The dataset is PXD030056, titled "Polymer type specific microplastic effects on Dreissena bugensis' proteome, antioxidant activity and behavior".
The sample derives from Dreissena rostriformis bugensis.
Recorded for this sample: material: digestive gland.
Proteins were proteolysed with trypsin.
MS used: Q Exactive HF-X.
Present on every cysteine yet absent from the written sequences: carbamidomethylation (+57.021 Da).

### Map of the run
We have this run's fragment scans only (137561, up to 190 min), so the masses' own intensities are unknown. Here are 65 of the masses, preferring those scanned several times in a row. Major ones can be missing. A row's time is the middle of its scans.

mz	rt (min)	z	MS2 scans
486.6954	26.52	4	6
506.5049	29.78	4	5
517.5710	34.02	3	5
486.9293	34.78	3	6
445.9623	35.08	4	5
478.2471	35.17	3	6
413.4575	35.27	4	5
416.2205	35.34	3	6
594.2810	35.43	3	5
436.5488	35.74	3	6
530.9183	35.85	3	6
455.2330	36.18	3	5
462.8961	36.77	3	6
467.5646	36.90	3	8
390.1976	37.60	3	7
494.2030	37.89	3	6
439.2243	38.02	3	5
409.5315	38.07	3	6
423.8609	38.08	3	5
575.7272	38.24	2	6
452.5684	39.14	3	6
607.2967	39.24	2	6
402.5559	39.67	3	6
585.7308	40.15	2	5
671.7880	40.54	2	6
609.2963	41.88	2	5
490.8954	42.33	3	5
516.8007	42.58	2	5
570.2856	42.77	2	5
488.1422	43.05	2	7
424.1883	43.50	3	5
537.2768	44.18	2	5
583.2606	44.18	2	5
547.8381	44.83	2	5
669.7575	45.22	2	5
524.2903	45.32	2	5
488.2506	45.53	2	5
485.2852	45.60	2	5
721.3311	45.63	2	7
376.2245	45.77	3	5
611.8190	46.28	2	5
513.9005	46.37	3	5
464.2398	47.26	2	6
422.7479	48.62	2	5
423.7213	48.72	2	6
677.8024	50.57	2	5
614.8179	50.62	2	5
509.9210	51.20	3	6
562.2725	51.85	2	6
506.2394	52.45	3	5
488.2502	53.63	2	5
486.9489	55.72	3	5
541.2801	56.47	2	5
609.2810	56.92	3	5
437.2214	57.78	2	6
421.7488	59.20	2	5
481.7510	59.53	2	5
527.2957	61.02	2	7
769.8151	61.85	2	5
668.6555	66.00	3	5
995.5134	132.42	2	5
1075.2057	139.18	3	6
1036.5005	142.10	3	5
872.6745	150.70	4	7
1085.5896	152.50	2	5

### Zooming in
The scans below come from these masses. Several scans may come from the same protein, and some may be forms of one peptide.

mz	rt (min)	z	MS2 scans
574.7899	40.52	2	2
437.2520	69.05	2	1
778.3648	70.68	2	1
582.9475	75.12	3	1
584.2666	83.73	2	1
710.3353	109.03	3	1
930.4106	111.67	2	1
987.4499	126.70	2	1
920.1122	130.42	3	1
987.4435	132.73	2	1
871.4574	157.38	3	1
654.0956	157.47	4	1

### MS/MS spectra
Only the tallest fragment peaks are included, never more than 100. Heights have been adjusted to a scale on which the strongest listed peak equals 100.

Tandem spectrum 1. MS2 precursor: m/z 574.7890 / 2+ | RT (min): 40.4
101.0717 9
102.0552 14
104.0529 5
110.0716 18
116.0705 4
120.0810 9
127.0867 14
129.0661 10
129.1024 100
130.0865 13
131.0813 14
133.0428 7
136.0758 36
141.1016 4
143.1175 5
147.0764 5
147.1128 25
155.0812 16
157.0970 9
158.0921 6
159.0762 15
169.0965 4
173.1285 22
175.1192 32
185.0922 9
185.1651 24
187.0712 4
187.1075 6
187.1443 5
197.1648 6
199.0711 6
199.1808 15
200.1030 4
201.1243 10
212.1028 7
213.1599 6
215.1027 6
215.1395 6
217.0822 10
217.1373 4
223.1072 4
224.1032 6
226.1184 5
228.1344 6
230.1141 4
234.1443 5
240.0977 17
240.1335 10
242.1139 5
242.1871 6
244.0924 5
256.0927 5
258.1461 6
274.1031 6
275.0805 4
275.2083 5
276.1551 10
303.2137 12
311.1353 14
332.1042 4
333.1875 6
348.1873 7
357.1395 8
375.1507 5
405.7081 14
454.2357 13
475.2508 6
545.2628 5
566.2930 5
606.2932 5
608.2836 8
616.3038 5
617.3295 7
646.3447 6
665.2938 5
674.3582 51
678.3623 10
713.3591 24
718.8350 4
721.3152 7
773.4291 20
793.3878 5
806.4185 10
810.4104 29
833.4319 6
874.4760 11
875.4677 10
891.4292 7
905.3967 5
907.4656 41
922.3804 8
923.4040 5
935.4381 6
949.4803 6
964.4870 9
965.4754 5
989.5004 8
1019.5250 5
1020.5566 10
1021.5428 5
Candidate peptides:
  SPGPPPAPDASR	0.99
Explained peaks: 175.1192: y_1; 333.1875: y_3; 545.2628: y_5; 616.3038: y_6; 713.3591: y_7; 810.4104: y_8; 405.7081: y_8^2; 907.4656: y_9; 454.2357: y_9^2; 964.4870: y_10; 185.0922: b_2; 242.1139: b_3; 158.0921: y_1-NH3; 793.3878: y_8-NH3; 224.1032: b_3-H2O; 157.0970: a_2; 256.0927: internal DAS-H2O; 274.1031: internal DAS

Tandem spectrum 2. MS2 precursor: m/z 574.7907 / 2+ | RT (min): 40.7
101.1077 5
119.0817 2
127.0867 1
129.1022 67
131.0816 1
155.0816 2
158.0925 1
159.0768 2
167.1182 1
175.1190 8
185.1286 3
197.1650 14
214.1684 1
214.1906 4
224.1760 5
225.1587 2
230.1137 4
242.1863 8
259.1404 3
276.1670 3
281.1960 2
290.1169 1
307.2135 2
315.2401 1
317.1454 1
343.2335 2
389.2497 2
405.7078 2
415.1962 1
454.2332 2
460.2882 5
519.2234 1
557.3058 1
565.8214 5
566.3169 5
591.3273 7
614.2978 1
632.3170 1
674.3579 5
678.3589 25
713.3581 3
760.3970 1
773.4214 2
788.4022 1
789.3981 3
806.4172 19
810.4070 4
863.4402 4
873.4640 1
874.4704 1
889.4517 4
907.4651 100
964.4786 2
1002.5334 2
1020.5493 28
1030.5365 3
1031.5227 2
The same precursor as scan 1 and at about the same time. Shared peaks include that scan's y_1, y_7, y_8, y_8^2, y_9, y_9^2 and y_10.
Candidate peptides:
  SPGPPPAPDASR	0.90
Explained peaks: 175.1190: y_1; 713.3581: y_7; 810.4070: y_8; 405.7078: y_8^2; 907.4651: y_9; 454.2332: y_9^2; 964.4786: y_10; 158.0925: y_1-NH3; 889.4517: y_9-H2O

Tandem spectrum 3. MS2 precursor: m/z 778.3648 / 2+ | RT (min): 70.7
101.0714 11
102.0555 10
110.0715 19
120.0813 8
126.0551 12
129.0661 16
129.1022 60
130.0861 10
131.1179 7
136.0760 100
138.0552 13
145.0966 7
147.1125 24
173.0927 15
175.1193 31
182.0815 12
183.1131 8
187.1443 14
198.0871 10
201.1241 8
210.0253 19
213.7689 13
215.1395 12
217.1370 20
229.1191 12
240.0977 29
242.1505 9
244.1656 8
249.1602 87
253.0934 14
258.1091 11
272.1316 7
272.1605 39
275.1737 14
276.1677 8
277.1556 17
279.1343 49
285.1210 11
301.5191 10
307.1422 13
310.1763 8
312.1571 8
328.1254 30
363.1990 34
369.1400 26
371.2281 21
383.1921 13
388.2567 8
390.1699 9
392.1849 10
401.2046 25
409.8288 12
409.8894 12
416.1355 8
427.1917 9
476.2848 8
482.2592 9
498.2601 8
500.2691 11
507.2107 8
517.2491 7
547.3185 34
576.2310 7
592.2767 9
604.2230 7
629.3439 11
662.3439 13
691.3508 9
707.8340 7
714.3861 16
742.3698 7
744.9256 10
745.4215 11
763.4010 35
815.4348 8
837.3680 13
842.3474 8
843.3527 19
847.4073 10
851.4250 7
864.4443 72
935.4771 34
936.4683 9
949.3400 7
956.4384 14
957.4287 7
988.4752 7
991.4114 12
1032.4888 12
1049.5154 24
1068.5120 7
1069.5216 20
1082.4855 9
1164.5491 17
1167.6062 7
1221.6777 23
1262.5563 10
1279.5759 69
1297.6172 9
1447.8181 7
Candidate peptides:
  YLDDNATTDAISTR	0.99
Explained peaks: 175.1193: y_1; 276.1677: y_2; 363.1990: y_3; 476.2848: y_4; 547.3185: y_5; 662.3439: y_6; 763.4010: y_7; 864.4443: y_8; 935.4771: y_9; 1049.5154: y_10; 1164.5491: y_11; 1279.5759: y_12; 277.1556: b_2; 392.1849: b_3; 507.2107: b_4; 847.4073: y_8-NH3; 1032.4888: y_10-NH3; 604.2230: b_5-NH3; 991.4114: b_9-H2O; 1262.5563: b_12-H2O; 249.1602: a_2; 272.1605: internal AIS; 401.2046: internal TDAI; 136.0760: immonium Y

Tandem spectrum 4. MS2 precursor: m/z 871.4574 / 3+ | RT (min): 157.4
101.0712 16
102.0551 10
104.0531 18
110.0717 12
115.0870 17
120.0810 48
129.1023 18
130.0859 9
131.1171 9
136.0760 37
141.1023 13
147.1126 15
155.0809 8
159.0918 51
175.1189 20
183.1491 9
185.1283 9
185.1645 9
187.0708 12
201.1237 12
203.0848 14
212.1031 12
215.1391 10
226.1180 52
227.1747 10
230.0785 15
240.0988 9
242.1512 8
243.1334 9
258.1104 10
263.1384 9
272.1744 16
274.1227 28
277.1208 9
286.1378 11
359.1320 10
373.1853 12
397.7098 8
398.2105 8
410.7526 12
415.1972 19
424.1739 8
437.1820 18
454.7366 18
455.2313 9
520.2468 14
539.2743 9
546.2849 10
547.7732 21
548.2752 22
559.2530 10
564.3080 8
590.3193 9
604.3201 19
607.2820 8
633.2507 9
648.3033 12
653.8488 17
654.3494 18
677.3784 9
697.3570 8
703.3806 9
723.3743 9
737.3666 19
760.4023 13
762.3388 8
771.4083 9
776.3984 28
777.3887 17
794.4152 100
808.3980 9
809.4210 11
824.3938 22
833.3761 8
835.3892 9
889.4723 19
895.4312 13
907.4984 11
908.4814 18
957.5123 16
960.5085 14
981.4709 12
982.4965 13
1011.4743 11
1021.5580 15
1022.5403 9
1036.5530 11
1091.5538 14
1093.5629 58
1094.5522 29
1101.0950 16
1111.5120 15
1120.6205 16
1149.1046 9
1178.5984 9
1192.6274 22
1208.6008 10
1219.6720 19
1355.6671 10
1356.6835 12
Candidate peptides:
  ADPQFGEVLHWLVVNIPGHEVQK	0.99
Explained peaks: 147.1126: y_1; 697.3570: y_6; 794.4152: y_7; 397.7098: y_7^2; 907.4984: y_8; 1021.5580: y_9; 1120.6205: y_10; 1219.6720: y_11; 1101.0950: y_19^2; 187.0708: b_2; 559.2530: b_5; 547.7732: b_10^2; 129.1023: y_1-H2O; 130.0859: y_1-NH3; 776.3984: y_7-H2O; 777.3887: y_7-NH3; 889.4723: y_8-H2O; 286.1378: internal GEV; 373.1853: internal PQF; 520.2468: internal PGHEV; 101.0712: immonium Q; 102.0551: immonium E; 110.0717: immonium H; 120.0810: immonium F; 159.0918: immonium W; 548.2752: b_10^2 isotope

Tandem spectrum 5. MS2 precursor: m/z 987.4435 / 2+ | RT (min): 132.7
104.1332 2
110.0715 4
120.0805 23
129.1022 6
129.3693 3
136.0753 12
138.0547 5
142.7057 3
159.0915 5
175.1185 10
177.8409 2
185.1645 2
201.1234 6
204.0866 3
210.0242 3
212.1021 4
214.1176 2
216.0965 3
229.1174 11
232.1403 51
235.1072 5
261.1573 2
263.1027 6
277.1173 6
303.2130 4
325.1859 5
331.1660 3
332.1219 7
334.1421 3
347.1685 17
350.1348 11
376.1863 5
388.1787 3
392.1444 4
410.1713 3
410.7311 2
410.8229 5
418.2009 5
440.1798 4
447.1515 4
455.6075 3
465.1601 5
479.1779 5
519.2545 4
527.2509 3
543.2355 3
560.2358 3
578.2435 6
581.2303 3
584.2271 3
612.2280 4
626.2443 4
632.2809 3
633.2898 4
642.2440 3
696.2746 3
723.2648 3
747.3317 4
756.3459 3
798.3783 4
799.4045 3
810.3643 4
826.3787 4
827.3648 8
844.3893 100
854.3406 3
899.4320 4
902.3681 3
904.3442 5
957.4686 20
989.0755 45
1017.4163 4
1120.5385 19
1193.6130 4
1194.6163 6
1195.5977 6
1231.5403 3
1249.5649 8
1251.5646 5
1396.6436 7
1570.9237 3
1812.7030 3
Candidate peptides:
  IDFSDFEYIPNNTAN(+0.98)GR	0.99
Explained peaks: 175.1185: y_1; 232.1403: y_2; 347.1685: y_3; 418.2009: y_4; 519.2545: y_5; 633.2898: y_6; 747.3317: y_7; 844.3893: y_8; 957.4686: y_9; 1120.5385: y_10; 1249.5649: y_11; 1396.6436: y_12; 756.3459: y_13^2; 229.1174: b_2; 376.1863: b_3; 578.2435: b_5; 854.3406: b_7; 1017.4163: b_8; 826.3787: y_8-H2O; 827.3648: y_8-NH3; 560.2358: b_5-H2O; 201.1234: a_2; 212.1021: internal PN; 216.0965: internal NT; 235.1072: internal FS; 263.1027: internal DF; 277.1173: internal FE; 325.1859: internal IPN; 332.1219: internal DFS-H2O; 350.1348: internal DFS; 392.1444: internal DFE; 440.1798: internal FEY; 465.1601: internal DFSD; 479.1779: internal SDFE; 120.0805: immonium F; 136.0753: immonium Y

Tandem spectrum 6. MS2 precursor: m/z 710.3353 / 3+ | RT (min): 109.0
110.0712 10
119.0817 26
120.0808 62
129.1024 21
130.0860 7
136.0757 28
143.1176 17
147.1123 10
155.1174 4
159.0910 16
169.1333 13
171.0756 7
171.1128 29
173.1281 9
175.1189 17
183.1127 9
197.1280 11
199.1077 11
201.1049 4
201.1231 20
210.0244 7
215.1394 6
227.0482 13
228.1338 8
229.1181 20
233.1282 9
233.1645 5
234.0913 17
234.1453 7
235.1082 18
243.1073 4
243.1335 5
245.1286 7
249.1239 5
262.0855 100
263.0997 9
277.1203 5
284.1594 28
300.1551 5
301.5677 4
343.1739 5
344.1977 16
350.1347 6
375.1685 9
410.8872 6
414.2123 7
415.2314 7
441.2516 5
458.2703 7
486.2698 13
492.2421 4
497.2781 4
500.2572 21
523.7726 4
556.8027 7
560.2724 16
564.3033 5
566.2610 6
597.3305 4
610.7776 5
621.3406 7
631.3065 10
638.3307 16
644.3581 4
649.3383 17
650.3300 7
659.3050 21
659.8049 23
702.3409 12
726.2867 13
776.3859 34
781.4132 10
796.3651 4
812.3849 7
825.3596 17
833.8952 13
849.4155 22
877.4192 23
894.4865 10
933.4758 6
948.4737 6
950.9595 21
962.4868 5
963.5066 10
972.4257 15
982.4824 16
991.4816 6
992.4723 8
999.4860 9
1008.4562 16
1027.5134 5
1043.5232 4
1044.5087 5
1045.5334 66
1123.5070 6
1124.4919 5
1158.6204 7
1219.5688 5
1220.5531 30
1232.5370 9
Compared with scan 5, this peptide measures about 155.11 Da heavier. The peaks in common include scan 5's b_2 and y_1. Shifted by that mass, divided by the ion's charge: that scan's y_13^2 to 833.8952 (y_14^2 here).
Candidate peptides:
  IDFSDFEYIPNNTANGRR	0.90
Explained peaks: 175.1189: y_1; 500.2572: y_9^2; 556.8027: y_10^2; 638.3307: y_11^2; 776.3859: y_13^2; 833.8952: y_14^2; 877.4192: y_15^2; 950.9595: y_16^2; 1008.4562: y_17^2; 229.1181: b_2; 243.1335: y_4-NH3^2; 982.4824: y_9-NH3; 201.1231: a_2; 243.1073: internal ANG; 350.1347: internal DFS; 120.0808: immonium F; 136.0757: immonium Y

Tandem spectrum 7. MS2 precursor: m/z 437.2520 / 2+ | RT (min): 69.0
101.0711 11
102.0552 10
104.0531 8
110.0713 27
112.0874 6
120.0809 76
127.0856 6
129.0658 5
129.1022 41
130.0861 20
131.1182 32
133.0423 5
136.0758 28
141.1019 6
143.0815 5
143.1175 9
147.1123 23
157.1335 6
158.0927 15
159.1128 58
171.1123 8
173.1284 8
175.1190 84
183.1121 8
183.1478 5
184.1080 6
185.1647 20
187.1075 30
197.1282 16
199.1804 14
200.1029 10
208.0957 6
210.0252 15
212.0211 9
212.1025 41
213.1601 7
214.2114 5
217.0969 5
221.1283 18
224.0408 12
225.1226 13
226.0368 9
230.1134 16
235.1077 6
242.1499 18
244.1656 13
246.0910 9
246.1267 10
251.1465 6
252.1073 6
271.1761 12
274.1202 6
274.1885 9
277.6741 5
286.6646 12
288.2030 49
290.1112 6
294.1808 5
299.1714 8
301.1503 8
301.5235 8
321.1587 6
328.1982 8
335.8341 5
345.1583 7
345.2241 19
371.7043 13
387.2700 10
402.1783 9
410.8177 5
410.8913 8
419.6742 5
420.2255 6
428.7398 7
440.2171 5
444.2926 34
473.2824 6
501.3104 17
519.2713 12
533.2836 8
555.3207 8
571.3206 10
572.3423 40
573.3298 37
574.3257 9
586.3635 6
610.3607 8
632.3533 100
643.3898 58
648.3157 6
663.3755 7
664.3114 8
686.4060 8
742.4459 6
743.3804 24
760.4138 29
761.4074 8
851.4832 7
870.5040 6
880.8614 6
Candidate peptides:
  LQMNVLR	0.95
Explained peaks: 175.1190: y_1; 288.2030: y_2; 387.2700: y_3; 501.3104: y_4; 632.3533: y_5; 760.4138: y_6; 242.1499: b_2; 158.0927: y_1-NH3; 271.1761: y_2-NH3; 743.3804: y_6-NH3; 225.1226: b_2-NH3; 428.7398: precursor-NH3^2; 345.1583: internal MNV; 101.0711: immonium Q; 104.0531: immonium M; 112.0874: immonium R-NH3

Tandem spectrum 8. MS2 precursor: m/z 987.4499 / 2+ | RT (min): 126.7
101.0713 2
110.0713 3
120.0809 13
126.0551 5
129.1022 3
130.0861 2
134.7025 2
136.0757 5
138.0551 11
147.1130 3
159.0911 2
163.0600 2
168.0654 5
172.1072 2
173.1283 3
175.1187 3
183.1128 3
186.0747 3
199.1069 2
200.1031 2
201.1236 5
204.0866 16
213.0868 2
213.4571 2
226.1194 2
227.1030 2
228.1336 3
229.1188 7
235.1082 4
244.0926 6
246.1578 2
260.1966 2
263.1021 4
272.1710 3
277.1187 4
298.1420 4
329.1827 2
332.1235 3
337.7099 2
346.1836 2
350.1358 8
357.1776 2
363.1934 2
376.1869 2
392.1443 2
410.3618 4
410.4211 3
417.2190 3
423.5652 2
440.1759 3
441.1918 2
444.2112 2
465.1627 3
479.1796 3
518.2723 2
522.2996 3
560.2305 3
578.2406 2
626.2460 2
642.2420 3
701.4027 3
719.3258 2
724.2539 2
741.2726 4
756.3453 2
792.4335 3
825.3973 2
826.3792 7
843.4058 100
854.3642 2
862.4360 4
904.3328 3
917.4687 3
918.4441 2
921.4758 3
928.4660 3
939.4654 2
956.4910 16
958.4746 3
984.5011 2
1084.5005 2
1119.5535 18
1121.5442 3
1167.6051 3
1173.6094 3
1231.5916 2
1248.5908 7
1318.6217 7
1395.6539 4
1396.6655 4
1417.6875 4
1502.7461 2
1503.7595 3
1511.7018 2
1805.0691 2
Candidate peptides:
  IDFSDFEYIPNNTANGR isolated at M+1	0.90
Explained peaks: 175.1187: y_1; 346.1836: y_3; 417.2190: y_4; 518.2723: y_5; 843.4058: y_8; 956.4910: y_9; 1119.5535: y_10; 1248.5908: y_11; 1395.6539: y_12; 229.1188: b_2; 376.1869: b_3; 578.2406: b_5; 854.3642: b_7; 825.3973: y_8-H2O; 826.3792: y_8-NH3; 939.4654: y_9-NH3; 560.2305: b_5-H2O; 201.1236: a_2; 235.1082: internal FS; 263.1021: internal DF; 277.1187: internal FE; 332.1235: internal DFS-H2O; 350.1358: internal DFS; 392.1443: internal DFE; 465.1627: internal DFSD; 479.1796: internal SDFE; 120.0809: immonium F; 136.0757: immonium Y; 1396.6655: y_12 isotope

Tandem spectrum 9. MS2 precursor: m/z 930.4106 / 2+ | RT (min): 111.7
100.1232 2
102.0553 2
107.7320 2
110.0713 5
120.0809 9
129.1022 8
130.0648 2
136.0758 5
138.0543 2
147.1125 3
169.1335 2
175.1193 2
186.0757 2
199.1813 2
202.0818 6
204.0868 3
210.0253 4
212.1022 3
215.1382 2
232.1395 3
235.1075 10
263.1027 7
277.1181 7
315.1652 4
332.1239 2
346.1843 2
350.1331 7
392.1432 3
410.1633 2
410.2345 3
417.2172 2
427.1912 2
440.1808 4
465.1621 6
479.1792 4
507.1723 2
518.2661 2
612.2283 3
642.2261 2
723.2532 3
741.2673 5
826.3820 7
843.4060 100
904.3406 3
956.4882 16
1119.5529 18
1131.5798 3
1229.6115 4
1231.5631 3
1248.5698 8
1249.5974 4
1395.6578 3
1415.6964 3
Compared with scan 5, this peptide measures about 114.07 Da lighter. Recurring here: that scan's y_1 and y_2. Moved by the same mass: that scan's y_9 to 843.4060 (y_8 here).
Candidate peptides:
  DFSDFEYIPNNTANGR	0.99
Explained peaks: 175.1193: y_1; 232.1395: y_2; 346.1843: y_3; 417.2172: y_4; 518.2661: y_5; 843.4060: y_8; 956.4882: y_9; 1119.5529: y_10; 1395.6578: y_12; 263.1027: b_2; 350.1331: b_3; 465.1621: b_4; 612.2283: b_5; 741.2673: b_6; 904.3406: b_7; 826.3820: y_8-NH3; 1231.5631: y_11-NH3; 332.1239: b_3-H2O; 723.2532: b_6-H2O; 235.1075: a_2; 212.1022: internal PN; 277.1181: internal FE; 392.1432: internal DFE; 427.1912: internal PNNT; 440.1808: internal FEY; 479.1792: internal SDFE; 102.0553: immonium E; 120.0809: immonium F; 136.0758: immonium Y

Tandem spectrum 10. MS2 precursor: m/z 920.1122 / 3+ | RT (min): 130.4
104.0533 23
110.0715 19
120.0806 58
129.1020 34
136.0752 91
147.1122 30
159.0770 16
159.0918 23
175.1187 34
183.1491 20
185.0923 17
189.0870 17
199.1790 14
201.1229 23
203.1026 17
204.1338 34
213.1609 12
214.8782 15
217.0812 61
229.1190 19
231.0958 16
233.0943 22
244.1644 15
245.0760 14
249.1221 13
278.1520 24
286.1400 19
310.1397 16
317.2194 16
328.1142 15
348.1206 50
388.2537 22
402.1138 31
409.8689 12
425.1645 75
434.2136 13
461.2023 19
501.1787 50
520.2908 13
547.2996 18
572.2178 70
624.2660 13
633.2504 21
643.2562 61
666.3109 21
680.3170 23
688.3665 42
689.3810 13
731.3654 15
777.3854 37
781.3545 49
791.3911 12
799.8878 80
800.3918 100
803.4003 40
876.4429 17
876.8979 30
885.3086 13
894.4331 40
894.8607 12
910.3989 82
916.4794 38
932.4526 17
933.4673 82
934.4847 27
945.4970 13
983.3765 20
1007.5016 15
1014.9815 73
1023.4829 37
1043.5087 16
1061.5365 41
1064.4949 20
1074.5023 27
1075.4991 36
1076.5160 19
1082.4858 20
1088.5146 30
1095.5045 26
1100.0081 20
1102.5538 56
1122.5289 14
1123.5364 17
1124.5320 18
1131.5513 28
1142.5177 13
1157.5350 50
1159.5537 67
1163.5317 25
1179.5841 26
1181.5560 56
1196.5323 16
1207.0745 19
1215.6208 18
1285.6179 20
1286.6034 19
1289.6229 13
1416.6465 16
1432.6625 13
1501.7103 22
Candidate peptides:
  LALHFYNNDAPPDDIQGVTELMQR isolated at M+1	0.90
Explained peaks: 175.1187: y_1; 434.2136: y_3; 547.2996: y_4; 777.3854: y_6; 876.4429: y_7; 933.4673: y_8; 1061.5365: y_9; 1289.6229: y_11; 1501.7103: y_13; 799.8878: y_14^2; 1088.5146: b_9; 1159.5537: b_10; 1043.5087: y_9-H2O; 791.3911: y_14-NH3^2; 1142.5177: b_10-NH3; 932.4526: b_17-H2O^2; 1131.5513: a_10; 310.1397: internal PPD; 328.1142: internal PDD; 425.1645: internal PPDD; 104.0533: immonium M; 110.0715: immonium H; 120.0806: immonium F; 136.0752: immonium Y; 800.3918: y_14^2 isotope

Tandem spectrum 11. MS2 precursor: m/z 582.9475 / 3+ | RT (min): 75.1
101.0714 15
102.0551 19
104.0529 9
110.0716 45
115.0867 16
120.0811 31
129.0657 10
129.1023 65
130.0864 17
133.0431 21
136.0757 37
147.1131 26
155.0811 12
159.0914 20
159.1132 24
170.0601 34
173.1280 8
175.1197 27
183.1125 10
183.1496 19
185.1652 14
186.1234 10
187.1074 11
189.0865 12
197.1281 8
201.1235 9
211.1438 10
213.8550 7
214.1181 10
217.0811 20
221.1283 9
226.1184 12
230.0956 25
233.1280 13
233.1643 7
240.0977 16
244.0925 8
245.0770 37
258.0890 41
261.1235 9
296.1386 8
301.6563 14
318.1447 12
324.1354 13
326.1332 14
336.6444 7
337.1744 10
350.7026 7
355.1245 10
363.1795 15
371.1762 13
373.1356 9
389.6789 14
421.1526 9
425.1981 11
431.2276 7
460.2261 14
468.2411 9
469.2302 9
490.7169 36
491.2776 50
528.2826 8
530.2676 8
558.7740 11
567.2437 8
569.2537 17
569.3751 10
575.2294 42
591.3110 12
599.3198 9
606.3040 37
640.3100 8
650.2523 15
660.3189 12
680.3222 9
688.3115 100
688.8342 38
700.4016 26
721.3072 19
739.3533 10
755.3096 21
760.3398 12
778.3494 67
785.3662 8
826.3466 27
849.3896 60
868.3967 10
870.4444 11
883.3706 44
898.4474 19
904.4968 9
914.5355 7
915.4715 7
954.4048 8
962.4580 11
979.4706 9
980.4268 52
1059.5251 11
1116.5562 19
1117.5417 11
Candidate peptides:
  IPCPYGPLAGDDGMRK	0.75
  another sequence or form	0.25
Explained peaks: 147.1131: y_1; 491.2776: y_4; 606.3040: y_5; 778.3494: y_7; 389.6789: y_7^2; 849.3896: y_8; 425.1981: y_8^2; 1059.5251: y_10; 530.2676: y_10^2; 1116.5562: y_11; 558.7740: y_11^2; 640.3100: y_12^2; 688.8342: y_13^2; 211.1438: b_2; 371.1762: b_3; 688.3115: b_6; 785.3662: b_7; 898.4474: b_8; 129.1023: y_1-H2O; 130.0864: y_1-NH3; 760.3398: y_7-H2O; 680.3222: y_13-NH3^2; 183.1496: a_2; 660.3189: a_6; 244.0925: internal AGD; 318.1447: internal PYG; 421.1526: internal CPY; 431.2276: internal YGPL; 528.2826: internal PYGPL; 569.2537: internal PLAGDD; 575.2294: internal PCPYG; 599.3198: internal PYGPLA; 104.0529: immonium M; 133.0431: immonium C(cam); 136.0757: immonium Y

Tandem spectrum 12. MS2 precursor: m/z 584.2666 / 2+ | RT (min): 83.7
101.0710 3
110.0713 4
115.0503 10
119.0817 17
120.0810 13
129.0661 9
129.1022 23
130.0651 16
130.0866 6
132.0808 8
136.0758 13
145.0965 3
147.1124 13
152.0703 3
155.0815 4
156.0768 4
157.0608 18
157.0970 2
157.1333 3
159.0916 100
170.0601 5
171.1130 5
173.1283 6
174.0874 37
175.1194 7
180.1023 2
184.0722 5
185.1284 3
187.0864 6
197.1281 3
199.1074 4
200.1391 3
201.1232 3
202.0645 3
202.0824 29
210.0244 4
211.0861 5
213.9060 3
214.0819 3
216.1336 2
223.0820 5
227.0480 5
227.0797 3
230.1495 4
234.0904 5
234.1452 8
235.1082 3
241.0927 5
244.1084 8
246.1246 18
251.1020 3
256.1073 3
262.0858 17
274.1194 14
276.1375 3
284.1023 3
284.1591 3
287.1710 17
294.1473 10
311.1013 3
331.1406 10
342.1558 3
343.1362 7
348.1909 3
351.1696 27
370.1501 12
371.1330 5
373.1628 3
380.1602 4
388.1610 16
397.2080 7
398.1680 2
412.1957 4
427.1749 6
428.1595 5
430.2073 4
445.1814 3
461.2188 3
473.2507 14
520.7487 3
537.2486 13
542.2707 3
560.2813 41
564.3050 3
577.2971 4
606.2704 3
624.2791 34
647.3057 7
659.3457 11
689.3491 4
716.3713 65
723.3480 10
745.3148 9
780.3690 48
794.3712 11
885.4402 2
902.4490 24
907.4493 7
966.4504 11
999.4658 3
Candidate peptides:
  NSWGVSWGM(+15.99)K	0.75
  another sequence or form	0.25
Explained peaks: 147.1124: y_1; 294.1473: y_2; 351.1696: y_3; 537.2486: y_4; 624.2791: y_5; 723.3480: y_6; 780.3690: y_7; 966.4504: y_8; 202.0824: b_2; 388.1610: b_3; 445.1814: b_4; 129.1022: y_1-H2O; 130.0866: y_1-NH3; 230.1495: y_2-CH4SO; 276.1375: y_2-H2O; 287.1710: y_3-CH4SO; 473.2507: y_4-CH4SO; 560.2813: y_5-CH4SO; 606.2704: y_5-H2O; 659.3457: y_6-CH4SO; 716.3713: y_7-CH4SO; 902.4490: y_8-CH4SO; 184.0722: b_2-H2O; 370.1501: b_3-H2O; 371.1330: b_3-NH3; 427.1749: b_4-H2O; 428.1595: b_4-NH3; 174.0874: a_2; 331.1406: internal SWG; 430.2073: internal SWGV; 159.0916: immonium W

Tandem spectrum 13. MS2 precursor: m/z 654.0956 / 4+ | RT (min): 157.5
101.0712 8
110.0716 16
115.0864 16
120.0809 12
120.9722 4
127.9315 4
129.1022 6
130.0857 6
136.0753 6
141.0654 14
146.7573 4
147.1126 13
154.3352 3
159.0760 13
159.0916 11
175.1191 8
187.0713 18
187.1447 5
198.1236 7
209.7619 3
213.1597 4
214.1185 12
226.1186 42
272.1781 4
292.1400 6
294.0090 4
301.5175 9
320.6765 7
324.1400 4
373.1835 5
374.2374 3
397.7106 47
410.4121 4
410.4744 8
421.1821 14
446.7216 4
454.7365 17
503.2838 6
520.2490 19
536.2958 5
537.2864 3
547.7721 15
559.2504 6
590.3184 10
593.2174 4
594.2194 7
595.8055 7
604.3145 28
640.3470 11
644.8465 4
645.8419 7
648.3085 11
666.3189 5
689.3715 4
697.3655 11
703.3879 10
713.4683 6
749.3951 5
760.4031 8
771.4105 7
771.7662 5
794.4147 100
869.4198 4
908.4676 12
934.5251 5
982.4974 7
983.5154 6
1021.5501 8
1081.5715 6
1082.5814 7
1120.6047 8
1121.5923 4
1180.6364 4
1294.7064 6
Candidate peptides:
  ADPQFGEVLHWLVVNIPGHEVQK isolated at M+1	0.98
Explained peaks: 147.1126: y_1; 374.2374: y_3; 503.2838: y_4; 640.3470: y_5; 320.6765: y_5^2; 214.1185: y_5^3; 697.3655: y_6; 794.4147: y_7; 397.7106: y_7^2; 1021.5501: y_9; 1120.6047: y_10; 934.5251: y_16^2; 187.0713: b_2; 559.2504: b_5; 547.7721: b_10^2; 129.1022: y_1-H2O; 130.0857: y_1-NH3; 159.0760: a_2; 198.1236: internal PQ-CO; 213.1597: internal VL; 226.1186: internal PQ; 292.1400: internal PGH; 421.1821: internal PGHE; 520.2490: internal PGHEV; 536.2958: internal VLHW; 648.3085: internal PGHEVQ; 101.0712: immonium Q; 110.0716: immonium H; 120.0809: immonium F; 159.0916: immonium W

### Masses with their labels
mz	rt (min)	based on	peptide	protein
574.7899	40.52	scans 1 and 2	SPGPPPAPDASR	Nucleoporin Nup133/Nup155-like C-terminal domain-containing protein (A0A9D4BKB7)
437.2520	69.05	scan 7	LQMNVLR	Nucleoporin Nup133/Nup155-like C-terminal domain-containing protein (A0A9D4BKB7)
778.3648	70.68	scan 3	YLDDNATTDAISTR	Nucleoporin Nup133/Nup155-like C-terminal domain-containing protein (A0A9D4BKB7)
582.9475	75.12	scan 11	IPCPYGPLAGDDGMRK (uncertain)	-
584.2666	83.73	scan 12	NSWGVSWGM(+15.99)K (uncertain)	-
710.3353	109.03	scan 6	IDFSDFEYIPNNTANGRR	Phosphatidylethanolamine-binding protein (A0A9D4DQK6)
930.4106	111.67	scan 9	DFSDFEYIPNNTANGR	Phosphatidylethanolamine-binding protein (A0A9D4DQK6)
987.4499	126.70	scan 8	IDFSDFEYIPNNTANGR isolated at M+1	Phosphatidylethanolamine-binding protein (A0A9D4DQK6)
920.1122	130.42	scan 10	LALHFYNNDAPPDDIQGVTELMQR isolated at M+1	Nucleoporin Nup133/Nup155-like C-terminal domain-containing protein (A0A9D4BKB7)
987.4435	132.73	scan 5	IDFSDFEYIPNNTAN(+0.98)GR	Phosphatidylethanolamine-binding protein (A0A9D4DQK6)
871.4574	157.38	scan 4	ADPQFGEVLHWLVVNIPGHEVQK	Phosphatidylethanolamine-binding protein (A0A9D4DQK6)
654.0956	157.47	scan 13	ADPQFGEVLHWLVVNIPGHEVQK isolated at M+1	Phosphatidylethanolamine-binding protein (A0A9D4DQK6)

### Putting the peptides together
- Scans 1, 2, 3, 7 and 10: 4 peptides of Nucleoporin Nup133/Nup155-like C-terminal domain-containing protein (DPMN_085500, A0A9D4BKB7, Dreissena polymorpha). These scans cover residues 1245-1258, 1345-1368, 1397-1408 and 1551-1557 of its 1591 residues.
- Scans 4, 5, 6, 8, 9 and 13: 4 peptides of Phosphatidylethanolamine-binding protein (DPMN_187446, A0A9D4DQK6, Dreissena polymorpha). These scans cover residues 71-93 and 126-143 of its 187 residues.